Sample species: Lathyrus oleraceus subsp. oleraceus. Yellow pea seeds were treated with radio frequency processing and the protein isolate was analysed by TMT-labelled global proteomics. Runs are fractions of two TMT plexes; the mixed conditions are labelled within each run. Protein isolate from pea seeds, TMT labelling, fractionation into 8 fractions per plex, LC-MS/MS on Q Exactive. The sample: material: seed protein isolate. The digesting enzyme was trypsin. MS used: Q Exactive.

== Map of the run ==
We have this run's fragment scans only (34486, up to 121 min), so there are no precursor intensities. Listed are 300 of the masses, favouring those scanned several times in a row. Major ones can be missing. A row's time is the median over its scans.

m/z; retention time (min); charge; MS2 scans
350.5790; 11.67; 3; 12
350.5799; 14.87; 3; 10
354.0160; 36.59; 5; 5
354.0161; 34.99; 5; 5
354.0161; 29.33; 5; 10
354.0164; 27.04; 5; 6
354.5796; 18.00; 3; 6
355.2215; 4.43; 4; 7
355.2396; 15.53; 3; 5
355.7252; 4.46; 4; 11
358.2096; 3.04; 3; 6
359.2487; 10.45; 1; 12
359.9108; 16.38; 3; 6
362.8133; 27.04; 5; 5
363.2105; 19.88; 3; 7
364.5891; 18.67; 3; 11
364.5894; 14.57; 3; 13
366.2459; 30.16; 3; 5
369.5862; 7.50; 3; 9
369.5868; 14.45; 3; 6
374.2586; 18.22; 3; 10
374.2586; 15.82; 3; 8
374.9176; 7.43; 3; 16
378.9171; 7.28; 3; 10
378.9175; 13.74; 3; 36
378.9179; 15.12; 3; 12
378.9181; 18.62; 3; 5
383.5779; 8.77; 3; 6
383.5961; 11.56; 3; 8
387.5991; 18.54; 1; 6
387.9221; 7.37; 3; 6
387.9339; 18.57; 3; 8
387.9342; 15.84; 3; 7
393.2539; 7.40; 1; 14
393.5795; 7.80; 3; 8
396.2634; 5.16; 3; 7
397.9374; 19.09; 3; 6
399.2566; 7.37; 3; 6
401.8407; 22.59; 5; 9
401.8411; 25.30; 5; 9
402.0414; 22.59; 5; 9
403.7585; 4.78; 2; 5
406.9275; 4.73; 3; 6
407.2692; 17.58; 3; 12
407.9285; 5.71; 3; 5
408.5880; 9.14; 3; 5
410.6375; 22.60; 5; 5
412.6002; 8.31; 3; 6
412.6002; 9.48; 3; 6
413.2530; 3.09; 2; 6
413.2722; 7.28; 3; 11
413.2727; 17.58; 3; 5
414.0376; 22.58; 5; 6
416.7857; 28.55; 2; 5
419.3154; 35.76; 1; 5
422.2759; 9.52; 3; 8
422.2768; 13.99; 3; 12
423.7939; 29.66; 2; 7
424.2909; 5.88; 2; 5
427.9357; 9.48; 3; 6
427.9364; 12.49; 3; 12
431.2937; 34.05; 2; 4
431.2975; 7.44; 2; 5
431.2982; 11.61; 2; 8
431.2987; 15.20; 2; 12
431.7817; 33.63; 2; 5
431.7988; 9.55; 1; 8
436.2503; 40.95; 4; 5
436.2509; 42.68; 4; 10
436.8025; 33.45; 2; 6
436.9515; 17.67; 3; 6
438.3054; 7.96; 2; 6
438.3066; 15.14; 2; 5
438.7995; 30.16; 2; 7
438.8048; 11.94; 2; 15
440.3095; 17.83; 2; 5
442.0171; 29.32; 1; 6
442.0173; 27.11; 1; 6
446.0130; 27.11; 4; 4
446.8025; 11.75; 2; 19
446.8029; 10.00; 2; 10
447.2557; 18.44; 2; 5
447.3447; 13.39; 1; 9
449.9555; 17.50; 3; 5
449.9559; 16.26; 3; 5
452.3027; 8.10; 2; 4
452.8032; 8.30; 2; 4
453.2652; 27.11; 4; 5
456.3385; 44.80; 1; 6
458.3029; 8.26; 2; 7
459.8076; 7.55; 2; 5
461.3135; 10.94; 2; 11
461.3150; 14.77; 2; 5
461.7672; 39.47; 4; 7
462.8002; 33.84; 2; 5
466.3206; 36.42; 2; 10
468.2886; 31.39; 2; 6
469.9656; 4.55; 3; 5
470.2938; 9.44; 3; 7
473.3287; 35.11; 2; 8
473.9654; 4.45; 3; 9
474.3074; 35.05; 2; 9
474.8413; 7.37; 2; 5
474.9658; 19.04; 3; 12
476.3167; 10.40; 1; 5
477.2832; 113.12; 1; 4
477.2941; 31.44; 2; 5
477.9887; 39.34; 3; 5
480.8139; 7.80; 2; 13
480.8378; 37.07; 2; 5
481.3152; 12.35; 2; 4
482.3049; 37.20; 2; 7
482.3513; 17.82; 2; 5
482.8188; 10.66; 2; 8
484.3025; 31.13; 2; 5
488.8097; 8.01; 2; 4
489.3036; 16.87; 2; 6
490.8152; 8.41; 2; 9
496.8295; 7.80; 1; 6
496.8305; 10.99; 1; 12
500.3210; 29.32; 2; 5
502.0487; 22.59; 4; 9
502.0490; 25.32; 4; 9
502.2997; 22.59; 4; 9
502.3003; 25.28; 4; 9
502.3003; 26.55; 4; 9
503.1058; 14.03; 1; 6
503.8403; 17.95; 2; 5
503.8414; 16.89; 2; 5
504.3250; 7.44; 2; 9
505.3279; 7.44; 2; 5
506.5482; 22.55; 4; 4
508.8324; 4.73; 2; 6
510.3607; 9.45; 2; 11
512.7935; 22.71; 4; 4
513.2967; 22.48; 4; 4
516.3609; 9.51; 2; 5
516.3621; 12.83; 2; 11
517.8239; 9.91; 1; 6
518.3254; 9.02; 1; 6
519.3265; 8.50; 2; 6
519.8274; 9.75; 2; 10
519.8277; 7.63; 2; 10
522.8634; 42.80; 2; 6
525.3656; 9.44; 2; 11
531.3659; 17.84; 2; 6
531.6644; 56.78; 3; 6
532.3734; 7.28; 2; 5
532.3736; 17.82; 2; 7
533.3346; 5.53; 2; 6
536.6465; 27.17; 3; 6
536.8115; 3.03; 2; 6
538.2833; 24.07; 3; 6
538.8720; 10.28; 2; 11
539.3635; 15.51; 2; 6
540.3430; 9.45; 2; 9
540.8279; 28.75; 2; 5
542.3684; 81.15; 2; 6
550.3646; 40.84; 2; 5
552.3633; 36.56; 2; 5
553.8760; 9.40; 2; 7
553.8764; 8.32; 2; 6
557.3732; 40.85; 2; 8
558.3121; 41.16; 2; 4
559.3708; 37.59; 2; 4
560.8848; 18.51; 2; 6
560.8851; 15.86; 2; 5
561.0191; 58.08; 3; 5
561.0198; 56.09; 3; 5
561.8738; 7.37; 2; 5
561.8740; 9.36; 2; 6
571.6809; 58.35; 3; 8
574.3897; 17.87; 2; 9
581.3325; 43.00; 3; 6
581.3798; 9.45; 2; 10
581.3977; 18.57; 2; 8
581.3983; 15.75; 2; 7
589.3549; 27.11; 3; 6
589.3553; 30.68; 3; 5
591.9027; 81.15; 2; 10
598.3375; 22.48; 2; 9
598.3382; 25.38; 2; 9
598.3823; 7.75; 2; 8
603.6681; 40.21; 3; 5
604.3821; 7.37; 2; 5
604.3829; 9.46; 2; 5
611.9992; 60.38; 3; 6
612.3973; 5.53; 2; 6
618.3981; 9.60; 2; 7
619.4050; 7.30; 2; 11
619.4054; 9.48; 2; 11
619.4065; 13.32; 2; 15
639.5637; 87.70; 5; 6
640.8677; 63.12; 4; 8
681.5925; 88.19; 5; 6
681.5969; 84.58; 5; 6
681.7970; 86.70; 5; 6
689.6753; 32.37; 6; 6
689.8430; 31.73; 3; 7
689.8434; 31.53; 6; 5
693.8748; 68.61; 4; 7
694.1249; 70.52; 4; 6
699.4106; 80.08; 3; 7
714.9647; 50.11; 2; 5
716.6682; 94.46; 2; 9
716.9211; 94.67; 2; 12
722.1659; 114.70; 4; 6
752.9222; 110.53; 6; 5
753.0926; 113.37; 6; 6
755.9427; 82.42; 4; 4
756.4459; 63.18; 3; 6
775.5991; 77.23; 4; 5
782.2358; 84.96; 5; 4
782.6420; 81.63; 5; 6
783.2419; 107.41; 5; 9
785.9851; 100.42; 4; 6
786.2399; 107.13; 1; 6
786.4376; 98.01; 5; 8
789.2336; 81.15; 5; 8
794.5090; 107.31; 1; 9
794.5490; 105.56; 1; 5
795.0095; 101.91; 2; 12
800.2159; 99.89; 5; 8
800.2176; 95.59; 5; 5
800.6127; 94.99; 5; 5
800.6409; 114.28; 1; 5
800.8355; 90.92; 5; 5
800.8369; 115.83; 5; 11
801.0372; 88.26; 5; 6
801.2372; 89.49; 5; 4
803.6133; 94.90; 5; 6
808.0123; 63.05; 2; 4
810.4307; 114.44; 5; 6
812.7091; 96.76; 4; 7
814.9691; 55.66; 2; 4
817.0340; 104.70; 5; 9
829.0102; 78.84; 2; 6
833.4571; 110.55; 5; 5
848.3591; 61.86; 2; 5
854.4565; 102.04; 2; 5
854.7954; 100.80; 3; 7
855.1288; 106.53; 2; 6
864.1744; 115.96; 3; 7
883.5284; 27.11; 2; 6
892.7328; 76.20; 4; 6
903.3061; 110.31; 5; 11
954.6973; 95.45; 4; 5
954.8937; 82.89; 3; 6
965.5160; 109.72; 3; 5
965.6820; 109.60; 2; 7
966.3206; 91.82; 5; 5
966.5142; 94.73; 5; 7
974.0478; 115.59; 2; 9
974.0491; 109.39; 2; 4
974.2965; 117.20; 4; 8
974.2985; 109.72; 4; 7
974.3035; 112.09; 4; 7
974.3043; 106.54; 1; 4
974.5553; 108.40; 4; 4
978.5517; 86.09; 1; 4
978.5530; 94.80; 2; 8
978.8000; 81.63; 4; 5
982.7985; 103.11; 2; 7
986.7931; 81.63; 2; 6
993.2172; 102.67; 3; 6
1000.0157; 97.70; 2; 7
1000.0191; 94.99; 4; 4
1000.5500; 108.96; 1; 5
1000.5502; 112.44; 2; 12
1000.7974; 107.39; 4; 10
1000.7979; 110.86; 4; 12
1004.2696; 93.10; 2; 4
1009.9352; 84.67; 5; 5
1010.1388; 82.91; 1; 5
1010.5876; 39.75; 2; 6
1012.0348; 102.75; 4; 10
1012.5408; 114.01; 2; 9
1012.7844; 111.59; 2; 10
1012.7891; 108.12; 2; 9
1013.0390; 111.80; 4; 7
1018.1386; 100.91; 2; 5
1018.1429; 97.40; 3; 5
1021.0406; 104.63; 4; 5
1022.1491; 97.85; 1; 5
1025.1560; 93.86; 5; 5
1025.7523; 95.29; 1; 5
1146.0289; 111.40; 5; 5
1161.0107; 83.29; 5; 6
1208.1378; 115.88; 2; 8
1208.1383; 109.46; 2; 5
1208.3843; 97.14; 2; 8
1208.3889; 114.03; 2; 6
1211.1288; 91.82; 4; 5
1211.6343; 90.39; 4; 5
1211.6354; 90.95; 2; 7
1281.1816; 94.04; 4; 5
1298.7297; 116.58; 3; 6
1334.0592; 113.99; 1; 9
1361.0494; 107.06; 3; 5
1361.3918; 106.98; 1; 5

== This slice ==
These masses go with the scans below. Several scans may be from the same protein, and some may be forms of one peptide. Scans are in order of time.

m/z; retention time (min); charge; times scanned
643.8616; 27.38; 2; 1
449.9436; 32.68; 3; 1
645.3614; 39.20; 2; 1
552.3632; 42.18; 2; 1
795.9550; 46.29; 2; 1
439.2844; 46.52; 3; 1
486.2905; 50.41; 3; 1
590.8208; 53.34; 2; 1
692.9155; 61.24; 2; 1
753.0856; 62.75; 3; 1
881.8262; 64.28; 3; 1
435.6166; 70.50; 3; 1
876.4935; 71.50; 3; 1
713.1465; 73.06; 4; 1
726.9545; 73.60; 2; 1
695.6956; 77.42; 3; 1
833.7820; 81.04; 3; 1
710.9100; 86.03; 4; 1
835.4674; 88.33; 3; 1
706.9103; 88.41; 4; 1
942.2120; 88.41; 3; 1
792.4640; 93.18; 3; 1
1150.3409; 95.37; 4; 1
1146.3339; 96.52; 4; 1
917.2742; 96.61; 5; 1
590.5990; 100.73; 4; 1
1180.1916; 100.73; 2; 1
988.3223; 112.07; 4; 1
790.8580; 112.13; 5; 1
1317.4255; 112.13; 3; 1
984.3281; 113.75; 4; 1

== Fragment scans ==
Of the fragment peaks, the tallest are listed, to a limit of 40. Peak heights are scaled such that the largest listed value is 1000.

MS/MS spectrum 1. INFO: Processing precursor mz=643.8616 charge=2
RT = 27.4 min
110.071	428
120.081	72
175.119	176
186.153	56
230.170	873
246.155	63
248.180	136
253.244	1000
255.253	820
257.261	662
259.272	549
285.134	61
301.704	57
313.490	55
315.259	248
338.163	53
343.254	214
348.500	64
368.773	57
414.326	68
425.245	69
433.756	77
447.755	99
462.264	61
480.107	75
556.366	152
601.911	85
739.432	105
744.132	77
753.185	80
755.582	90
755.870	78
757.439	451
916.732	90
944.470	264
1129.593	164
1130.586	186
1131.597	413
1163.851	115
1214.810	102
Peak annotations: 175.119 [y1] | 246.155 [y2] | 944.470 [y8] | 343.254 [b1] | 556.366 [b3] | 757.439 [b5] | 447.755 [b6^2+] | 739.432 [b5-H2O] | 315.259 [a1] | 414.326 [a2] | 110.071 [immonium H] | 120.081 [immonium F] | 230.170 [tag ion]
What it could be:
#1 (+229.16)-IVNSNHFAR [99%]

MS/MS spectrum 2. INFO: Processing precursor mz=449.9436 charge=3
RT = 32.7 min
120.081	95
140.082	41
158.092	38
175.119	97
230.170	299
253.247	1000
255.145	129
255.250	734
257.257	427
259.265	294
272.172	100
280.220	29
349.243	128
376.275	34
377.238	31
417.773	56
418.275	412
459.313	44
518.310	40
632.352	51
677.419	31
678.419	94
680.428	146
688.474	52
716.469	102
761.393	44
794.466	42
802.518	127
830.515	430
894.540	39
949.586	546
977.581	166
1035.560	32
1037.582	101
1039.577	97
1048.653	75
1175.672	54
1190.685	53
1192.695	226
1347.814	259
Peak annotations: 175.119 [y1] | 272.172 [y2] | 518.310 [y4] | 632.352 [y5] | 761.393 [y6] | 716.469 [b2] | 830.515 [b3] | 977.581 [b4] | 158.092 [y1-NH3] | 255.145 [y2-NH3] | 688.474 [a2] | 802.518 [a3] | 949.586 [a4] | 1347.814 [precursor] | 120.081 [immonium F] | 230.170 [tag ion]
What it could be:
#1 (+229.16)-K(+229.16)ENFVPR [99%]

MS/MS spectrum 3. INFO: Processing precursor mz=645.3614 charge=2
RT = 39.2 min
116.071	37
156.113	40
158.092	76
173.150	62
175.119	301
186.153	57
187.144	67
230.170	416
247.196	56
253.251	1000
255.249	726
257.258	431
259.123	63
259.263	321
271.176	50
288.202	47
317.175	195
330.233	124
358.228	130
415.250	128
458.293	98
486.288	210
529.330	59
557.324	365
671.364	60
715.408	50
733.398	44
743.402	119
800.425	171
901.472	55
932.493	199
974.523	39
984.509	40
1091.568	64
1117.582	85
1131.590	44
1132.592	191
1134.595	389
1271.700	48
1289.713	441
Peak annotations: 175.119 [y1] | 288.202 [y2] | 733.398 [y6] | 932.493 [y9] | 358.228 [b1] | 415.250 [b2] | 486.288 [b3] | 557.324 [b4] | 743.402 [b5] | 800.425 [b6] | 901.472 [b7] | 158.092 [y1-NH3] | 271.176 [y2-NH3] | 984.509 [b8-H2O] | 330.233 [a1] | 458.293 [a3] | 529.330 [a4] | 715.408 [a5] | 1289.713 [precursor] | 230.170 [tag ion]
What it could be:
#1 (+229.16)-QGAAWGTTLR [99%]

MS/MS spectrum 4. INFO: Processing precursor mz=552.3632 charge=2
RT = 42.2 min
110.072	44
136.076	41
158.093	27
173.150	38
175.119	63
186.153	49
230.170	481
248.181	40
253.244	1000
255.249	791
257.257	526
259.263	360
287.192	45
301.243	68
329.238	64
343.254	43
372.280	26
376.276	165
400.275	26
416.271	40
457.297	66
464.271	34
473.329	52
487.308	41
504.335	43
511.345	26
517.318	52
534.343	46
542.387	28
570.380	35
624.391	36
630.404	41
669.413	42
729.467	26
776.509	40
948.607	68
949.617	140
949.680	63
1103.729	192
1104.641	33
Peak annotations: 376.276 [y1] | 534.343 [y3] | 287.192 [b1] | 400.275 [b2] | 457.297 [b3] | 570.380 [b4] | 517.318 [y3-NH3] | 630.404 [y4-NH3] | 372.280 [a2] | 542.387 [a4] | 230.170 [tag ion]
What it could be:
#1 (+229.16)-GLGIGTK(+229.16) [90%]

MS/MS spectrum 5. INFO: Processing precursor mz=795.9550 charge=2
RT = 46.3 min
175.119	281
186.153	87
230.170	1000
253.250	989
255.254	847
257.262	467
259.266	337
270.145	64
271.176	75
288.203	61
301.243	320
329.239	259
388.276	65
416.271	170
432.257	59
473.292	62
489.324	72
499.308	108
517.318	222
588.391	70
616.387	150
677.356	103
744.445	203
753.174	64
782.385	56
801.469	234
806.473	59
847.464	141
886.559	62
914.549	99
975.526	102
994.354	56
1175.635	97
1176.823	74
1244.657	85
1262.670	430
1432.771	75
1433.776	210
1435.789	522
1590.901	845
Peak annotations: 175.119 [y1] | 288.203 [y2] | 432.257 [y4] | 677.356 [y7] | 847.464 [y9] | 975.526 [y10] | 1175.635 [y12] | 1262.670 [y13] | 329.239 [b1] | 416.271 [b2] | 517.318 [b3] | 616.387 [b4] | 744.445 [b5] | 801.469 [b6] | 914.549 [b7] | 271.176 [y2-NH3] | 1244.657 [y13-H2O] | 499.308 [b3-H2O] | 301.243 [a1] | 388.276 [a2] | 489.324 [a3] | 588.391 [a4] | 886.559 [a7] | 1590.901 [precursor] | 230.170 [tag ion]
What it could be:
#1 (+229.16)-VSTVQGLSGTGSLR [99%]

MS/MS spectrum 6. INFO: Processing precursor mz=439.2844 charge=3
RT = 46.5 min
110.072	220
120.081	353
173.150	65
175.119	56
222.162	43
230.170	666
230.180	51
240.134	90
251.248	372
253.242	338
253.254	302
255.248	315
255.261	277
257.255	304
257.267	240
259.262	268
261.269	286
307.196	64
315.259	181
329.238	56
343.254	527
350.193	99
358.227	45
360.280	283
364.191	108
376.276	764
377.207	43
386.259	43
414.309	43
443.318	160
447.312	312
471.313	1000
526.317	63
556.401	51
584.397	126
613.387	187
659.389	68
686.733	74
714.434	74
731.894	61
Peak annotations: no ion series assigned
What it could be: no reliable match

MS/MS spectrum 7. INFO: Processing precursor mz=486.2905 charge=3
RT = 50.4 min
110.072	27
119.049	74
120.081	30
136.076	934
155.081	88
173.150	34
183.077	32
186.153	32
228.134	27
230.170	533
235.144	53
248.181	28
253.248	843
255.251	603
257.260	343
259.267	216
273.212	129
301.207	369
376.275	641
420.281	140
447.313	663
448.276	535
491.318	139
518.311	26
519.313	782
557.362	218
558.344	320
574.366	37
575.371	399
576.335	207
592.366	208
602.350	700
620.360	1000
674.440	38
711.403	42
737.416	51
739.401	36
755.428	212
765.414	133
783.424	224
Peak annotations: 376.275 [y1] | 447.313 [y2] | 575.371 [y3] | 674.440 [y4] | 301.207 [b1] | 448.276 [b2] | 519.313 [b3] | 620.360 [b4] | 783.424 [b5] | 557.362 [y3-H2O] | 558.344 [y3-NH3] | 602.350 [b4-H2O] | 765.414 [b5-H2O] | 273.212 [a1] | 420.281 [a2] | 491.318 [a3] | 592.366 [a4] | 755.428 [a5] | 228.134 [VQ internal] | 120.081 [immonium F] | 136.076 [immonium Y] | 230.170 [tag ion]
What it could be:
#1 (+229.16)-AFATYVQAK(+229.16) [99%]

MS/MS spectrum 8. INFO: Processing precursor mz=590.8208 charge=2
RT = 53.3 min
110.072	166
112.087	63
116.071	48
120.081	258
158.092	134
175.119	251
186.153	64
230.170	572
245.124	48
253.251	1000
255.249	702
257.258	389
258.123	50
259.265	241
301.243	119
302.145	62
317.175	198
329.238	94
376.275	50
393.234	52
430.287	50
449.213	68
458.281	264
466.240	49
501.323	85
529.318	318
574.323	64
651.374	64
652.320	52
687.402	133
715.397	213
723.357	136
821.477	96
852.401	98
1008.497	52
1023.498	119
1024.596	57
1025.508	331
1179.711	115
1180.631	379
Peak annotations: 175.119 [y1] | 466.240 [y4] | 652.320 [y5] | 723.357 [y6] | 852.401 [y7] | 329.238 [b1] | 458.281 [b2] | 529.318 [b3] | 715.397 [b4] | 158.092 [y1-NH3] | 245.124 [y2-NH3] | 302.145 [y3-NH3] | 449.213 [y4-NH3] | 301.243 [a1] | 430.287 [a2] | 501.323 [a3] | 687.402 [a4] | 1180.631 [precursor] | 112.087 [immonium R-NH3] | 120.081 [immonium F] | 230.170 [tag ion]
What it could be:
#1 (+229.16)-VEAWFGSR [99%]

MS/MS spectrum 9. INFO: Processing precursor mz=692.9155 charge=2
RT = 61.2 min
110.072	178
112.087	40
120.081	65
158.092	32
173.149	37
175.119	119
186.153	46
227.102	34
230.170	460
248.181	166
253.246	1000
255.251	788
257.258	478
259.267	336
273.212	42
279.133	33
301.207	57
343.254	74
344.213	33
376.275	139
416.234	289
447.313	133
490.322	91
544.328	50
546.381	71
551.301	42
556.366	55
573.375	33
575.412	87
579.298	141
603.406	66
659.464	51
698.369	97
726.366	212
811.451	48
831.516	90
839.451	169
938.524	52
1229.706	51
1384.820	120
Peak annotations: 376.275 [y1] | 447.313 [y2] | 546.381 [y3] | 659.464 [y4] | 301.207 [b1] | 416.234 [b2] | 579.298 [b3] | 726.366 [b4] | 839.451 [b5] | 938.524 [b6] | 273.212 [a1] | 551.301 [a3] | 698.369 [a4] | 811.451 [a5] | 1384.820 [precursor] | 120.081 [immonium F] | 230.170 [tag ion]
What it could be:
#1 (+229.16)-ADYFLVAK(+229.16) [99%]

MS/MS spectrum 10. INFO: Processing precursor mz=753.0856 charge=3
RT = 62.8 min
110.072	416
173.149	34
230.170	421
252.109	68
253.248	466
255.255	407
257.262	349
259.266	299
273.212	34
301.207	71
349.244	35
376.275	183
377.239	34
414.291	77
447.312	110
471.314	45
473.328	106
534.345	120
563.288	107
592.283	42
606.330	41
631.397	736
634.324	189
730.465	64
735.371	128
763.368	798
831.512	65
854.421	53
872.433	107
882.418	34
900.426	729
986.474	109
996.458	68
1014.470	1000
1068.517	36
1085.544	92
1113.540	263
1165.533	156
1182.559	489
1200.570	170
Peak annotations: 376.275 [y1] | 447.312 [y2] | 534.345 [y3] | 631.397 [y4] | 730.465 [y5] | 831.512 [y6] | 301.207 [b1] | 414.291 [b2] | 563.288 [b3] | 634.324 [b4] | 763.368 [b5] | 900.426 [b6] | 1014.470 [b7] | 1113.540 [b8] | 1200.570 [b9] | 882.418 [b6-H2O] | 996.458 [b7-H2O] | 1182.559 [b9-H2O] | 273.212 [a1] | 606.330 [a4] | 735.371 [a5] | 872.433 [a6] | 986.474 [a7] | 1085.544 [a8] | 252.109 [HN internal] | 110.072 [immonium H] | 230.170 [tag ion]
What it could be:
#1 [+229.1629]-ALC[+45.9877]AEHNVSLLTVPSAK[+229.1629] [90%]

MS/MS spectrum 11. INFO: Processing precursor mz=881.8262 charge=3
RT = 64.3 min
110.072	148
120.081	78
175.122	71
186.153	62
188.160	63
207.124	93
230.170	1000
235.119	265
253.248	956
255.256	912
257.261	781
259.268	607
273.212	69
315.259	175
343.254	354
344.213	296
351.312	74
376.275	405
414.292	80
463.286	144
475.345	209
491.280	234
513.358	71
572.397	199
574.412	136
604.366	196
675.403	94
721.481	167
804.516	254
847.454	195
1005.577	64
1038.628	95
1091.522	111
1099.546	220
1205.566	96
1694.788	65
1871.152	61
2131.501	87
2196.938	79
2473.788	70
Peak annotations: 376.275 [y1] | 475.345 [y2] | 574.412 [y3] | 721.481 [y4] | 1005.577 [y6] | 343.254 [b1] | 804.516 [y5-CH4SO] | 1038.628 [y7-CH4SO] | 1099.546 [b9-H2O] | 315.259 [a1] | 110.072 [immonium H] | 120.081 [immonium F] | 230.170 [tag ion]
What it could be:
#1 (+229.16)-IPSEGSDTTITPLPHM(+15.99)FVVK(+229.16) [90%]

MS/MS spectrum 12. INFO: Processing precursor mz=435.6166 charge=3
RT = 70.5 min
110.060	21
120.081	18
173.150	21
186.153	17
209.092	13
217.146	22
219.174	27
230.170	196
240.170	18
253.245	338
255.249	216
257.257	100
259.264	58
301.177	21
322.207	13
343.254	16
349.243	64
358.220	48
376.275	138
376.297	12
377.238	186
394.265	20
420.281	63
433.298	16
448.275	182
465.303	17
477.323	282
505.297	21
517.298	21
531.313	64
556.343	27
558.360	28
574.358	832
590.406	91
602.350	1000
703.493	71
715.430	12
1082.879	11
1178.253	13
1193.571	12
Peak annotations: 376.275 [y1] | 477.323 [y2] | 590.406 [y3] | 703.493 [y4] | 343.254 [b1] | 602.350 [b3] | 715.430 [b4] | 574.358 [a3] | 230.170 [tag ion]
What it could be:
#1 (+229.16)-LQMIITK(+229.16) [85%]

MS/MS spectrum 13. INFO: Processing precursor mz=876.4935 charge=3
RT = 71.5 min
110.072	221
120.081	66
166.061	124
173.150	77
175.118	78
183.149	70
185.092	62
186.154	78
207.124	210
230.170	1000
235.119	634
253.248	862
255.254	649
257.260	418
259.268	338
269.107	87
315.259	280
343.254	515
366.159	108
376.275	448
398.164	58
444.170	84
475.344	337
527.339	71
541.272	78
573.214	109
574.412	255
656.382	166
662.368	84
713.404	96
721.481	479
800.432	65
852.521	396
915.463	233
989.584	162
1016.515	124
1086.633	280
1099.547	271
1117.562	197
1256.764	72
Compared with scan 11, this peptide measures about 16.00 Da lighter. Shared peaks include scan 11's b1, y1, y2, y3 and y4. Shifted by that mass: that scan's y6 to 989.584.
Peak annotations: 376.275 [y1] | 475.344 [y2] | 574.412 [y3] | 721.481 [y4] | 852.521 [y5] | 989.584 [y6] | 1086.633 [y7] | 343.254 [b1] | 527.339 [b3] | 656.382 [b4] | 713.404 [b5] | 800.432 [b6] | 915.463 [b7] | 1016.515 [b8] | 1117.562 [b9] | 1099.547 [b9-H2O] | 315.259 [a1] | 185.092 [PS internal] | 207.124 [PH-CO internal] | 235.119 [PH internal] | 269.107 [HM internal] | 366.159 [PHM internal] | 573.214 [PSEGSD internal] | 110.072 [immonium H] | 120.081 [immonium F] | 230.170 [tag ion]
What it could be:
#1 (+229.16)-IPSEGSDTTITPLPHMFVVK(+229.16) [99%]

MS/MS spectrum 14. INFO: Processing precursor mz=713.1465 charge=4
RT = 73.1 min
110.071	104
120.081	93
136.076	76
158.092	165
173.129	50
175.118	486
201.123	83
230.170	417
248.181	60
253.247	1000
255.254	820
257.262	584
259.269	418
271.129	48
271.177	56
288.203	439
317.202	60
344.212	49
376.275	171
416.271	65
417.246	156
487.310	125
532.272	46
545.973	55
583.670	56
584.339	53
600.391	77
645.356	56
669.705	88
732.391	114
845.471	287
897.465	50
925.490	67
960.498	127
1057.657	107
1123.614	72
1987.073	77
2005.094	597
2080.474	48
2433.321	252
Peak annotations: no ion series assigned
What it could be: no confident match

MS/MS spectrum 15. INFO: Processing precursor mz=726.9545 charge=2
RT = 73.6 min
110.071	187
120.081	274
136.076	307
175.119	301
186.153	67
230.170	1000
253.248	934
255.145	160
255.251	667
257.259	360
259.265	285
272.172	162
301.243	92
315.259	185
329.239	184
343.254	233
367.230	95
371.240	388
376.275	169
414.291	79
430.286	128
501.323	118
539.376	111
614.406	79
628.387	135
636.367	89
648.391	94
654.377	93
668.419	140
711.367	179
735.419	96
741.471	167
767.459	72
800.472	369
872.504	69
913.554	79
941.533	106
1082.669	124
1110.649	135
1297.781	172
Peak annotations: 175.119 [y1] | 272.172 [y2] | 371.240 [y3] | 1110.649 [y10] | 343.254 [b1] | 430.286 [b2] | 628.387 [b4] | 741.471 [b5] | 1082.669 [b8] | 255.145 [y2-NH3] | 315.259 [a1] | 230.170 [tag ion]
What it could be:
#1 (+229.16)-ISPTILLDVPR [99%]
Likely interfering peptide: (+229.16)-VPLEGFSALQGISGSQK(+229.16), 3+, precursor 726.09. Ions: 376.275 [y1] | 539.376 [b3] | 648.391 [y4] | 668.419 [b4] | 735.419 [y5] | 872.504 [b6]

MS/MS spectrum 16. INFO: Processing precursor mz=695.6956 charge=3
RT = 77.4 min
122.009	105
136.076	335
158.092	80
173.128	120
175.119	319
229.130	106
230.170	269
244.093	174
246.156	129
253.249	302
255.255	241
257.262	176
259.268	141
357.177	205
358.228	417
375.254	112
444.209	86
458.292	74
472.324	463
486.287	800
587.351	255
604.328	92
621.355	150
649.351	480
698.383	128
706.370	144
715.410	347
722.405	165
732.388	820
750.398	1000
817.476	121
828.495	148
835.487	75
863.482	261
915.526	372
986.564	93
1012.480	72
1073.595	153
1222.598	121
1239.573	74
Peak annotations: 175.119 [y1] | 246.156 [y2] | 472.324 [y4] | 587.351 [y5] | 715.410 [y6] | 828.495 [y7] | 915.526 [y8] | 986.564 [y9] | 1073.595 [y10] | 1222.598 [y11] | 358.228 [b1] | 486.287 [b2] | 649.351 [b3] | 750.398 [b4] | 863.482 [b5] | 1012.480 [b6] | 158.092 [y1-NH3] | 229.130 [y2-NH3] | 698.383 [y6-NH3] | 732.388 [b4-H2O] | 1239.573 [b9-H2O] | 458.292 [a2] | 621.355 [a3] | 722.405 [a4] | 835.487 [a5] | 244.093 [QD internal] | 357.177 [LQD internal] | 444.209 [SLQD internal] | 136.076 [immonium Y] | 230.170 [tag ion]
What it could be:
#1 [+229.1629]-QQYTLC[+45.9877]SASLQDIIAR [90%]

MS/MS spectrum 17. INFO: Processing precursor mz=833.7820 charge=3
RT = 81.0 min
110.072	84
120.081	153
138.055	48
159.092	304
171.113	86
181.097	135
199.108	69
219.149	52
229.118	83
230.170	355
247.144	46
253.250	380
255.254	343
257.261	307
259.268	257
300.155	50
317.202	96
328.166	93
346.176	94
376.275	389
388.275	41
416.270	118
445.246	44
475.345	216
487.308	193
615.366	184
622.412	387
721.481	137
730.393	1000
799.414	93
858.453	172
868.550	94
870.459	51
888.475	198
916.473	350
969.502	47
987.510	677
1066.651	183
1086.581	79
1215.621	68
Peak annotations: 376.275 [y1] | 475.345 [y2] | 622.412 [y3] | 721.481 [y4] | 868.550 [y5] | 1066.651 [y7] | 317.202 [b1] | 416.270 [b2] | 487.308 [b3] | 615.366 [b4] | 730.393 [b5] | 916.473 [b6] | 987.510 [b7] | 1086.581 [b8] | 1215.621 [b9] | 969.502 [b7-H2O] | 388.275 [a2] | 888.475 [a6] | 171.113 [VA internal] | 181.097 [PT-H2O internal] | 199.108 [PT internal] | 219.149 [FV-CO internal] | 229.118 [VE internal] | 247.144 [FV internal] | 300.155 [AVE internal] | 328.166 [PTF-H2O internal] | 346.176 [PTF internal] | 445.246 [PTFV internal] | 120.081 [immonium F] | 159.092 [immonium W] | 230.170 [tag ion]
What it could be:
#1 (+229.16)-SVAQDWAVEAM(+15.99)PTFVFVK(+229.16) [99%]

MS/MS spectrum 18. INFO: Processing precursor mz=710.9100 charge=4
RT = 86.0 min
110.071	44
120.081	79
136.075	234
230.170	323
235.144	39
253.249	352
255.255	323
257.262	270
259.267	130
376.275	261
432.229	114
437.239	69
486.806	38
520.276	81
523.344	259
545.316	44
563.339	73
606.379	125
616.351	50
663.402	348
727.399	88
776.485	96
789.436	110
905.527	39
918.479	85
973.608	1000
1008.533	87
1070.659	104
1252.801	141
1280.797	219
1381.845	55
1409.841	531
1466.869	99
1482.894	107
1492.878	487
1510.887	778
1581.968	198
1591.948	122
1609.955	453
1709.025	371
Peak annotations: 376.275 [y1] | 523.344 [y2] | 727.399 [y4] | 432.229 [b2] | 545.316 [b3] | 616.351 [b4] | 973.608 [b5] | 1070.659 [b6] | 1280.797 [b8] | 1409.841 [b9] | 1510.887 [b10] | 1609.955 [b11] | 1709.025 [b12] | 606.379 [y3-CH4SO] | 663.402 [y4-CH4SO] | 776.485 [y5-CH4SO] | 905.527 [y6-CH4SO] | 1492.878 [b10-H2O] | 1591.948 [b11-H2O] | 1252.801 [a8] | 1381.845 [a9] | 1482.894 [a10] | 1581.968 [a11] | 437.239 [PPLE internal] | 120.081 [immonium F] | 136.075 [immonium Y] | 230.170 [tag ion]
What it could be:
#1 (+229.16)-SDLAK(+229.16)PPLETVVYEIGM(+15.99)FK(+229.16) [99%]

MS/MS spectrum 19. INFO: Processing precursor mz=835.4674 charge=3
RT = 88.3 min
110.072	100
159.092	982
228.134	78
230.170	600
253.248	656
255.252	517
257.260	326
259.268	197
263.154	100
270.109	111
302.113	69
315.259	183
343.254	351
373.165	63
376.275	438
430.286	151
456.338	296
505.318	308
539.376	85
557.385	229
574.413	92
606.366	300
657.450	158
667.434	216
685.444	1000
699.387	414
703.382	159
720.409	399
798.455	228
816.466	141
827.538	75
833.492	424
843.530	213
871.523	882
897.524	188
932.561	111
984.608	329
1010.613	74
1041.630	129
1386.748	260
Peak annotations: 376.275 [y1] | 505.318 [y2] | 606.366 [y3] | 720.409 [y4] | 833.492 [y5] | 932.561 [y6] | 343.254 [b1] | 456.338 [b2] | 557.385 [b3] | 685.444 [b4] | 871.523 [b5] | 984.608 [b6] | 1041.630 [b7] | 1386.748 [b10] | 703.382 [y4-NH3] | 816.466 [y5-NH3] | 539.376 [b3-H2O] | 667.434 [b4-H2O] | 315.259 [a1] | 657.450 [a4] | 843.530 [a5] | 228.134 [LN internal] | 302.113 [DW internal] | 159.092 [immonium W] | 230.170 [tag ion]
What it could be:
#1 (+229.16)-IITQWIGTEDWVLNTEK(+229.16) [99%]

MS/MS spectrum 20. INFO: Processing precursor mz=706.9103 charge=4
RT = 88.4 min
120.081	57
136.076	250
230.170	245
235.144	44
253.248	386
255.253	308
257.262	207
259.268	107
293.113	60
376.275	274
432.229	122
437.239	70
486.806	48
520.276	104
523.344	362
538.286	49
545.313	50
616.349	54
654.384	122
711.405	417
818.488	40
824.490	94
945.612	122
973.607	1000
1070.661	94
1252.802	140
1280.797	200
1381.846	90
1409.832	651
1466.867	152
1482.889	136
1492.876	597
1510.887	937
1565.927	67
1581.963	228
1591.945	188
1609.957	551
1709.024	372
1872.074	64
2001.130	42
Compared with scan 18, this peptide measures about 16.00 Da lighter. Recurring here: that scan's b6, b8, b9, b10, b11, b12, y1 and y2. Moved by the same mass: that scan's y4 to 711.405.
Peak annotations: 376.275 [y1] | 523.344 [y2] | 654.384 [y3] | 711.405 [y4] | 824.490 [y5] | 432.229 [b2] | 545.313 [b3] | 616.349 [b4] | 973.607 [b5] | 1070.661 [b6] | 1280.797 [b8] | 1409.832 [b9] | 1510.887 [b10] | 1609.957 [b11] | 1709.024 [b12] | 1872.074 [b13] | 2001.130 [b14] | 1492.876 [b10-H2O] | 1591.945 [b11-H2O] | 945.612 [a5] | 1252.802 [a8] | 1381.846 [a9] | 1482.889 [a10] | 1581.963 [a11] | 293.113 [YE internal] | 437.239 [PPLE internal] | 538.286 [PPLET internal] | 120.081 [immonium F] | 136.076 [immonium Y] | 230.170 [tag ion]
What it could be:
#1 (+229.16)-SDLAK(+229.16)PPLETVVYEIGMFK(+229.16) [99%]

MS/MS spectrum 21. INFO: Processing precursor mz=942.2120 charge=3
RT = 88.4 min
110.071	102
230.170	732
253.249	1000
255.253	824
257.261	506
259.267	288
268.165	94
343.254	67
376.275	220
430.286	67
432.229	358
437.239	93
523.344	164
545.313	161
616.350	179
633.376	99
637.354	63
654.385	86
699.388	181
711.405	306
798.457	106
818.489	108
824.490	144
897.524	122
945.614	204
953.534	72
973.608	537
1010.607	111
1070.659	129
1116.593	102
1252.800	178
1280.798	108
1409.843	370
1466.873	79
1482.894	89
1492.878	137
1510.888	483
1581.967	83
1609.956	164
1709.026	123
Same neutral mass as scan 20, at another charge and at about the same time. The peaks in common include that scan's b10, b11, b12, y1, y2, y3, y4 and y5.
Peak annotations: 376.275 [y1] | 523.344 [y2] | 654.385 [y3] | 711.405 [y4] | 824.490 [y5] | 953.534 [y6] | 1116.593 [y7] | 432.229 [b2] | 545.313 [b3] | 616.350 [b4] | 973.608 [b5] | 1070.659 [b6] | 1280.798 [b8] | 1409.843 [b9] | 1510.888 [b10] | 1609.956 [b11] | 1709.026 [b12] | 637.354 [y3-NH3] | 699.388 [y10-H2O^2+] | 1492.878 [b10-H2O] | 945.614 [a5] | 1252.800 [a8] | 1482.894 [a10] | 1581.967 [a11] | 437.239 [PPLE internal] | 230.170 [tag ion]
What it could be:
#1 (+229.16)-SDLAK(+229.16)PPLETVVYEIGMFK(+229.16) [99%]

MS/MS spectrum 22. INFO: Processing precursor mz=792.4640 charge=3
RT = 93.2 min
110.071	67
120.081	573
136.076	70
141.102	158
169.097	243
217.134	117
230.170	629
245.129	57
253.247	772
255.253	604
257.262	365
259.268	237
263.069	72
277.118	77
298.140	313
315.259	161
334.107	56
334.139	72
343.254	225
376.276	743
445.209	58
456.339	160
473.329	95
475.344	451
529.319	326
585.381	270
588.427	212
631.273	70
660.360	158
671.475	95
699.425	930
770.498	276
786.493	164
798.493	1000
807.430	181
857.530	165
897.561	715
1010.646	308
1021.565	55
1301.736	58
Peak annotations: 376.276 [y1] | 475.344 [y2] | 588.427 [y3] | 343.254 [b1] | 456.339 [b2] | 585.381 [b3] | 699.425 [b4] | 798.493 [b5] | 897.561 [b6] | 1010.646 [b7] | 786.493 [y5-CH4SO] | 857.530 [y6-CH4SO] | 1301.736 [y10-CH4SO] | 315.259 [a1] | 770.498 [a5] | 141.102 [PA-CO internal] | 169.097 [PA internal] | 263.069 [DM(+15.99) internal] | 277.118 [EF internal] | 298.140 [PAE internal] | 334.107 [ADM(+15.99) internal] | 334.139 [FAD internal] | 445.209 [PAEF internal] | 631.273 [PAEFAD internal] | 120.081 [immonium F] | 230.170 [tag ion]
What it could be:
#1 (+229.16)-ILENVVLPAEFADM(+15.99)LVK(+229.16) [99%]

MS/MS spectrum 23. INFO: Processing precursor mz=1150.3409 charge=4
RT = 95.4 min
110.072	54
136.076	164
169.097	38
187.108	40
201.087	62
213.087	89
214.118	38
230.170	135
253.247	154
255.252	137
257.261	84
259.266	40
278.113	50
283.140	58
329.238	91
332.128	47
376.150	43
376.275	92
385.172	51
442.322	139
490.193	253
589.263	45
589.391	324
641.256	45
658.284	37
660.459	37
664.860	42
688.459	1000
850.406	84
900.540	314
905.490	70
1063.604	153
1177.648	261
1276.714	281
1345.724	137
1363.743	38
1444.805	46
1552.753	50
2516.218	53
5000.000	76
Peak annotations: 376.275 [y1] | 329.238 [b1] | 442.322 [b2] | 589.391 [b3] | 688.459 [b4] | 900.540 [b6] | 1063.604 [b7] | 1177.648 [b8] | 1276.714 [b9] | 1363.743 [b10] | 905.490 [y7-CH4SO] | 1552.753 [y14-CH4SO] | 1345.724 [b10-H2O] | 1444.805 [b11-H2O] | 169.097 [PA internal] | 187.108 [VS internal] | 201.087 [AE internal] | 213.087 [PD internal] | 214.118 [NV internal] | 278.113 [YN internal] | 332.128 [AEM internal] | 376.150 [PDY internal] | 385.172 [PASE internal] | 490.193 [PDYN internal] | 589.263 [PDYNV internal] | 110.072 [immonium H] | 136.076 [immonium Y] | 230.170 [tag ion]
What it could be:
#1 (+229.16)-VIFVPDYNVSVAEMLIPASELSQHISTAGMEASGTSNM(+15.99)K(+229.16) [30%]
#2 (+229.16)-VIFVPDYNVSVAEMLIPASELSQHISTAGM(+15.99)EASGTSNMK(+229.16) [30%]
#3 (+229.16)-VIFVPDYNVSVAEM(+15.99)LIPASELSQHISTAGMEASGTSNMK(+229.16) [30%]
These differ only in where the modification sits.

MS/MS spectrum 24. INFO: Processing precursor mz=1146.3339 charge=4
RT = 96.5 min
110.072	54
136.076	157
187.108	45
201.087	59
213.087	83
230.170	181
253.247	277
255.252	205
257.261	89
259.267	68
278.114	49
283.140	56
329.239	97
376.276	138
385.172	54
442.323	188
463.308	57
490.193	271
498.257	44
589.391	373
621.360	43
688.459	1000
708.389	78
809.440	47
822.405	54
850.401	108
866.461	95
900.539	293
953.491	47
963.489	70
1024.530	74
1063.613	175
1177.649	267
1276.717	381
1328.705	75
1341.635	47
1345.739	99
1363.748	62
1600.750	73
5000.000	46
Peak annotations: 376.276 [y1] | 621.360 [y3] | 708.389 [y4] | 809.440 [y5] | 866.461 [y6] | 953.491 [y7] | 1024.530 [y8] | 1341.635 [y11] | 1600.750 [y14] | 329.239 [b1] | 442.323 [b2] | 589.391 [b3] | 688.459 [b4] | 900.539 [b6] | 1177.649 [b8] | 1276.717 [b9] | 1363.748 [b10] | 1345.739 [b10-H2O] | 187.108 [VS internal] | 201.087 [AE internal] | 213.087 [PD internal] | 278.114 [YN internal] | 385.172 [PASE internal] | 490.193 [PDYN internal] | 498.257 [PASEL internal] | 110.072 [immonium H] | 136.076 [immonium Y] | 230.170 [tag ion]
What it could be:
#1 (+229.16)-VIFVPDYNVSVAEMLIPASELSQHISTAGMEASGTSNMK(+229.16) [90%]

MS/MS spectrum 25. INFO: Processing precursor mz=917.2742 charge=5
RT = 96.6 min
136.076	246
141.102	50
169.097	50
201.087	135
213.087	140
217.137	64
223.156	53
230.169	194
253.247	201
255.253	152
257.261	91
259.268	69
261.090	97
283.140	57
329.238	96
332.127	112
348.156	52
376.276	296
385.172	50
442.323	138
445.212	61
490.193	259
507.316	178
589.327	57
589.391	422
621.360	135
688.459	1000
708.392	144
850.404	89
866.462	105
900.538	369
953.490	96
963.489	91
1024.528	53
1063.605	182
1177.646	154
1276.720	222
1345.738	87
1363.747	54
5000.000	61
Same neutral mass as scan 24, at another charge and at about the same time. Recurring here: that scan's b9, b10, y1, y3, y4, y6, y7 and y8.
Peak annotations: 376.276 [y1] | 507.316 [y2] | 621.360 [y3] | 708.392 [y4] | 866.462 [y6] | 953.490 [y7] | 1024.528 [y8] | 329.238 [b1] | 442.323 [b2] | 589.391 [b3] | 688.459 [b4] | 900.538 [b6] | 1063.605 [b7] | 1177.646 [b8] | 1276.720 [b9] | 1363.747 [b10] | 1345.738 [b10-H2O] | 141.102 [PA-CO internal] | 169.097 [PA internal] | 201.087 [AE internal] | 213.087 [PD internal] | 261.090 [EM internal] | 332.127 [AEM internal] | 385.172 [PASE internal] | 445.212 [AEML internal] | 490.193 [PDYN internal] | 136.076 [immonium Y] | 230.169 [tag ion]
What it could be:
#1 (+229.16)-VIFVPDYNVSVAEMLIPASELSQHISTAGMEASGTSNMK(+229.16) [90%]

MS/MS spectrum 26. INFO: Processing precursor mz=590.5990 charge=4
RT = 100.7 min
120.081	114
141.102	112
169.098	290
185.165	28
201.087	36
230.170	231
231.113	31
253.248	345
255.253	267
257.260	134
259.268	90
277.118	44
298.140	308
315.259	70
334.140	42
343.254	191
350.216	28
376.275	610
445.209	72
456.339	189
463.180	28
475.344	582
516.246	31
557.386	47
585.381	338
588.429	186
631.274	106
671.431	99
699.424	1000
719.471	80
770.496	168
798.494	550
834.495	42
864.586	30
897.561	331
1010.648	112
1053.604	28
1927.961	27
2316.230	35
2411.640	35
Against scan 22, the neutral mass is about 16.00 Da lighter. The peaks in common include that scan's b3, b4, b5, b6, b7, y1, y2 and y3.
Peak annotations: 376.275 [y1] | 475.344 [y2] | 588.429 [y3] | 719.471 [y4] | 834.495 [y5] | 343.254 [b1] | 456.339 [b2] | 585.381 [b3] | 699.424 [b4] | 798.494 [b5] | 897.561 [b6] | 1010.648 [b7] | 315.259 [a1] | 557.386 [a3] | 671.431 [a4] | 770.496 [a5] | 141.102 [PA-CO internal] | 169.098 [PA internal] | 201.087 [AE internal] | 277.118 [EF internal] | 298.140 [PAE internal] | 334.140 [FAD internal] | 445.209 [PAEF internal] | 463.180 [EFAD internal] | 516.246 [PAEFA internal] | 631.274 [PAEFAD internal] | 120.081 [immonium F] | 230.170 [tag ion]
What it could be:
#1 (+229.16)-ILENVVLPAEFADMLVK(+229.16) [99%]

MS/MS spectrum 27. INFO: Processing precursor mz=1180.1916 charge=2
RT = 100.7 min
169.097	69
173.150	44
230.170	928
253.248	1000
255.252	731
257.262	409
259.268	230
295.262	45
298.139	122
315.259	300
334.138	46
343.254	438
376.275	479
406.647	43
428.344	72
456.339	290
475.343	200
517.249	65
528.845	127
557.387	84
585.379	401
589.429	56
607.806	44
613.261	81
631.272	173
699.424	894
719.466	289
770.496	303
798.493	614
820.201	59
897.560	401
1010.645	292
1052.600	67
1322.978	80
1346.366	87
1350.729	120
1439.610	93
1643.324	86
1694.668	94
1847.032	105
Same neutral mass as scan 26, at another charge and at about the same time. The peaks in common include scan 26's b3, b4, b5, b6, b7, y1, y2 and y4.
Peak annotations: 376.275 [y1] | 475.343 [y2] | 719.466 [y4] | 1052.600 [y7] | 343.254 [b1] | 456.339 [b2] | 585.379 [b3] | 699.424 [b4] | 798.493 [b5] | 897.560 [b6] | 1010.645 [b7] | 315.259 [a1] | 428.344 [a2] | 557.387 [a3] | 770.496 [a5] | 169.097 [PA internal] | 298.139 [PAE internal] | 334.138 [FAD internal] | 631.272 [PAEFAD internal] | 230.170 [tag ion]
What it could be:
#1 (+229.16)-ILENVVLPAEFADMLVK(+229.16) [99%]

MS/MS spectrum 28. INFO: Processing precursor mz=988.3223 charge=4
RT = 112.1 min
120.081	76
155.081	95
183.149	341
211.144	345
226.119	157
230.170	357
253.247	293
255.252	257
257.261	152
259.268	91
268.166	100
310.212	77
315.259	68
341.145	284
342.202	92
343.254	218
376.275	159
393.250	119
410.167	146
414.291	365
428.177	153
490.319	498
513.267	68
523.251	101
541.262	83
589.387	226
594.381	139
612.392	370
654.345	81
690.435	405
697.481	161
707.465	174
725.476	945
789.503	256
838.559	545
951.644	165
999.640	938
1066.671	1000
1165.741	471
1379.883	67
Peak annotations: 376.275 [y1] | 490.319 [y2] | 589.387 [y3] | 690.435 [y4] | 789.503 [y5] | 999.640 [y7] | 1379.883 [y11] | 343.254 [b1] | 414.291 [b2] | 612.392 [b4] | 725.476 [b5] | 838.559 [b6] | 951.644 [b7] | 1066.671 [b8] | 1165.741 [b9] | 594.381 [b4-H2O] | 707.465 [b5-H2O] | 315.259 [a1] | 697.481 [a5] | 155.081 [GP internal] | 183.149 [PL-CO internal] | 211.144 [PL internal] | 226.119 [PQ internal] | 268.166 [GPL internal] | 310.212 [PIV internal] | 341.145 [PQD internal] | 342.202 [LLD internal] | 428.177 [PQDS internal] | 541.262 [PQDSL internal] | 654.345 [PQDSLI internal] | 120.081 [immonium F] | 230.170 [tag ion]
What it could be:
#1 (+229.16)-IAPTILLDVPQDSLIM(+15.99)SEEIFGPLLPIVTVNK(+229.16) [90%]

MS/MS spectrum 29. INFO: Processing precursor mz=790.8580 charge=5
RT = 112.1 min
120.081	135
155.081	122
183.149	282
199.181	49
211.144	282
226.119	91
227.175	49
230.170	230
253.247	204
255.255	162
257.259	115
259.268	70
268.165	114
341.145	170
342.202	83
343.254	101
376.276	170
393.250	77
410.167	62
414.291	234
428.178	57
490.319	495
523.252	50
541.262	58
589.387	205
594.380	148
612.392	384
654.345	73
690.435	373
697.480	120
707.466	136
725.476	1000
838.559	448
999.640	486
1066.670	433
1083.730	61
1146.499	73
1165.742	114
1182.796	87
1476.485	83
The same neutral mass as scan 28, in a different charge state and at about the same time. Shared peaks include that scan's b6, b8, b9, y1, y2, y3, y4 and y7.
Peak annotations: 376.276 [y1] | 490.319 [y2] | 589.387 [y3] | 690.435 [y4] | 999.640 [y7] | 343.254 [b1] | 414.291 [b2] | 612.392 [b4] | 725.476 [b5] | 838.559 [b6] | 1066.670 [b8] | 1165.742 [b9] | 594.380 [b4-H2O] | 707.466 [b5-H2O] | 697.480 [a5] | 155.081 [GP internal] | 183.149 [PL-CO internal] | 199.181 [IL-CO internal] | 211.144 [PL internal] | 226.119 [PQ internal] | 227.175 [IL internal] | 268.165 [GPL internal] | 341.145 [PQD internal] | 342.202 [LLD internal] | 428.178 [PQDS internal] | 541.262 [PQDSL internal] | 654.345 [PQDSLI internal] | 120.081 [immonium F] | 230.170 [tag ion]
What it could be:
#1 (+229.16)-IAPTILLDVPQDSLIM(+15.99)SEEIFGPLLPIVTVNK(+229.16) [90%]

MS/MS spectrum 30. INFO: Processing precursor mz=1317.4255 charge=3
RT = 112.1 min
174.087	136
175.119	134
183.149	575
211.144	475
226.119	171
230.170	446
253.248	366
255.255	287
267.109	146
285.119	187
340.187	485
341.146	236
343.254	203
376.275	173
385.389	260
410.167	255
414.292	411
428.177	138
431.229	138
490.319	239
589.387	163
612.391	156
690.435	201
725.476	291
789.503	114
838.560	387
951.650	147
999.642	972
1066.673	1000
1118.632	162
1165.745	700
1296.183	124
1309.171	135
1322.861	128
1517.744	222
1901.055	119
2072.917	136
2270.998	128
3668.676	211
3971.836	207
The same neutral mass as scan 29, at another charge and at about the same time. Recurring here: scan 29's b6, b8, b9, y1, y2, y3, y4 and y7.
Peak annotations: 376.275 [y1] | 490.319 [y2] | 589.387 [y3] | 690.435 [y4] | 789.503 [y5] | 999.642 [y7] | 1322.861 [y10] | 343.254 [b1] | 414.292 [b2] | 612.391 [b4] | 725.476 [b5] | 838.560 [b6] | 951.650 [b7] | 1066.673 [b8] | 1165.745 [b9] | 183.149 [PL-CO internal] | 211.144 [PL internal] | 226.119 [PQ internal] | 341.146 [PQD internal] | 428.177 [PQDS internal] | 230.170 [tag ion]
What it could be:
#1 (+229.16)-IAPTILLDVPQDSLIM(+15.99)SEEIFGPLLPIVTVNK(+229.16) [90%]

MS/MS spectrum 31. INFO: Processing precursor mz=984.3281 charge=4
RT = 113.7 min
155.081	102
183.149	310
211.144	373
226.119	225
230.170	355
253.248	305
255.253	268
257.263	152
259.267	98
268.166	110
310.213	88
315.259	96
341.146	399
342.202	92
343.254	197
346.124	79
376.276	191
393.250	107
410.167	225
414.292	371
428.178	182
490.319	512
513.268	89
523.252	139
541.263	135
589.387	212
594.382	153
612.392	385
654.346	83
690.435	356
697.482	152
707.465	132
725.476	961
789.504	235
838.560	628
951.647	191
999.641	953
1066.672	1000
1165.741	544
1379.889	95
Compared with scan 29, this peptide measures about 15.97 Da lighter. Recurring here: scan 29's b6, b8, b9, y1, y2, y3, y4 and y7.
Peak annotations: 376.276 [y1] | 490.319 [y2] | 589.387 [y3] | 690.435 [y4] | 789.504 [y5] | 999.641 [y7] | 1379.889 [y11] | 343.254 [b1] | 414.292 [b2] | 612.392 [b4] | 725.476 [b5] | 838.560 [b6] | 951.647 [b7] | 1066.672 [b8] | 1165.741 [b9] | 594.382 [b4-H2O] | 707.465 [b5-H2O] | 315.259 [a1] | 697.482 [a5] | 155.081 [GP internal] | 183.149 [PL-CO internal] | 211.144 [PL internal] | 226.119 [PQ internal] | 268.166 [GPL internal] | 310.213 [PIV internal] | 341.146 [PQD internal] | 342.202 [LLD internal] | 346.124 [SEE internal] | 428.178 [PQDS internal] | 541.263 [PQDSL internal] | 654.346 [PQDSLI internal] | 230.170 [tag ion]
What it could be:
#1 (+229.16)-IAPTILLDVPQDSLIMSEEIFGPLLPIVTVNK(+229.16) [90%]

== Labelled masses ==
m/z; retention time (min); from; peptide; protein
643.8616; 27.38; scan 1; (+229.16)-IVNSNHFAR; Aldehyde dehydrogenase (A0A9D5AFH7)
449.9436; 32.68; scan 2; (+229.16)-K(+229.16)ENFVPR; Alpha-1,4 glucan phosphorylase (A0A9D5BFS4)
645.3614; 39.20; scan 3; (+229.16)-QGAAWGTTLR; eIF4Eiso
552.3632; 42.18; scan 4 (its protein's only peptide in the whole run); (+229.16)-GLGIGTK(+229.16); N-acetyltransferase domain-containing protein (A0A9D4Y4B2) (rests on one peptide)
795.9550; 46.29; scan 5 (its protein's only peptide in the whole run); (+229.16)-VSTVQGLSGTGSLR; Aspartate aminotransferase (A0A9D5ACJ8) (rests on one peptide)
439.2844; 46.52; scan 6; not assigned; -
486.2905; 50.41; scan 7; (+229.16)-AFATYVQAK(+229.16); Alpha-1,4 glucan phosphorylase (A0A9D5BFS4)
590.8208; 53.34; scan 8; (+229.16)-VEAWFGSR; 60S ribosomal protein L9 (A0A9D4Y9Y6)
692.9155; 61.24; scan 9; (+229.16)-ADYFLVAK(+229.16); Alpha-1,4 glucan phosphorylase (A0A9D5BFS4)
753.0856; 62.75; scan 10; [+229.1629]-ALC[+45.9877]AEHNVSLLTVPSAK[+229.1629]; 40S ribosomal protein S12 (A0A9D4VXW5)
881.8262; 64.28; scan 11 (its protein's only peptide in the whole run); (+229.16)-IPSEGSDTTITPLPHM(+15.99)FVVK(+229.16); Succinate dehydrogenase [ubiquinone] iron-sulfur subunit, mitochondrial (A0A9D4Y0G3) (rests on one peptide)
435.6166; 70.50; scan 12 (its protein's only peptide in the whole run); (+229.16)-LQMIITK(+229.16); MLO1 (rests on one peptide)
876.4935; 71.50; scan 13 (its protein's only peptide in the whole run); (+229.16)-IPSEGSDTTITPLPHMFVVK(+229.16); Succinate dehydrogenase [ubiquinone] iron-sulfur subunit, mitochondrial (A0A9D4Y0G3) (rests on one peptide)
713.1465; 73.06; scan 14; not assigned; -
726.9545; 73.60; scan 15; (+229.16)-ISPTILLDVPR; a variant or close relative of Aldehyde dehydrogenase (A0A9D5AFH7)
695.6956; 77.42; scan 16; [+229.1629]-QQYTLC[+45.9877]SASLQDIIAR; Alpha-1,4 glucan phosphorylase (A0A9D5BFS4)
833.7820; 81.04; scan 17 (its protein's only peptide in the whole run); (+229.16)-SVAQDWAVEAM(+15.99)PTFVFVK(+229.16); trxh (rests on one peptide)
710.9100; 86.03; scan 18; (+229.16)-SDLAK(+229.16)PPLETVVYEIGM(+15.99)FK(+229.16); Aldehyde dehydrogenase (A0A9D5AFH7)
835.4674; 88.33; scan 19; (+229.16)-IITQWIGTEDWVLNTEK(+229.16); Alpha-1,4 glucan phosphorylase (A0A9D5BFS4)
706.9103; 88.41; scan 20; (+229.16)-SDLAK(+229.16)PPLETVVYEIGMFK(+229.16); Aldehyde dehydrogenase (A0A9D5AFH7)
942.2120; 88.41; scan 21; (+229.16)-SDLAK(+229.16)PPLETVVYEIGMFK(+229.16); Aldehyde dehydrogenase (A0A9D5AFH7)
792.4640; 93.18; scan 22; (+229.16)-ILENVVLPAEFADM(+15.99)LVK(+229.16); Alpha-1,4 glucan phosphorylase (A0A9D5BFS4)
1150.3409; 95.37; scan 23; (+229.16)-VIFVPDYNVSVAEMLIPASELSQHISTAGMEASGTSNM(+15.99)K(+229.16) (site uncertain); Alpha-1,4 glucan phosphorylase (A0A9D5BFS4)
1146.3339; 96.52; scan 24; (+229.16)-VIFVPDYNVSVAEMLIPASELSQHISTAGMEASGTSNMK(+229.16); Alpha-1,4 glucan phosphorylase (A0A9D5BFS4)
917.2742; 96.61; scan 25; (+229.16)-VIFVPDYNVSVAEMLIPASELSQHISTAGMEASGTSNMK(+229.16); Alpha-1,4 glucan phosphorylase (A0A9D5BFS4)
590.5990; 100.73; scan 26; (+229.16)-ILENVVLPAEFADMLVK(+229.16); Alpha-1,4 glucan phosphorylase (A0A9D5BFS4)
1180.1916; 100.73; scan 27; (+229.16)-ILENVVLPAEFADMLVK(+229.16); Alpha-1,4 glucan phosphorylase (A0A9D5BFS4)
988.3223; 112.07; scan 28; (+229.16)-IAPTILLDVPQDSLIM(+15.99)SEEIFGPLLPIVTVNK(+229.16); Aldehyde dehydrogenase (A0A9D5AFH7)
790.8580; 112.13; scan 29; (+229.16)-IAPTILLDVPQDSLIM(+15.99)SEEIFGPLLPIVTVNK(+229.16); Aldehyde dehydrogenase (A0A9D5AFH7)
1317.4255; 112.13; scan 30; (+229.16)-IAPTILLDVPQDSLIM(+15.99)SEEIFGPLLPIVTVNK(+229.16); Aldehyde dehydrogenase (A0A9D5AFH7)
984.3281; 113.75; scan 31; (+229.16)-IAPTILLDVPQDSLIMSEEIFGPLLPIVTVNK(+229.16); Aldehyde dehydrogenase (A0A9D5AFH7)

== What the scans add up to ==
- Scans 1, 15, 18, 20, 21, 28, 29, 30 and 31: 4 peptides of Aldehyde dehydrogenase (KIW84_052623, A0A9D5AFH7) or of its close relatives.
- Scans 2, 7, 9, 16, 19, 22, 23, 24, 25, 26 and 27: 7 peptides of Alpha-1,4 glucan phosphorylase (KIW84_011729, A0A9D5BFS4). These scans cover residues 367-382, 502-518, 658-674, 756-762, 770-778, 803-841 and 930-937 of its 995 residues.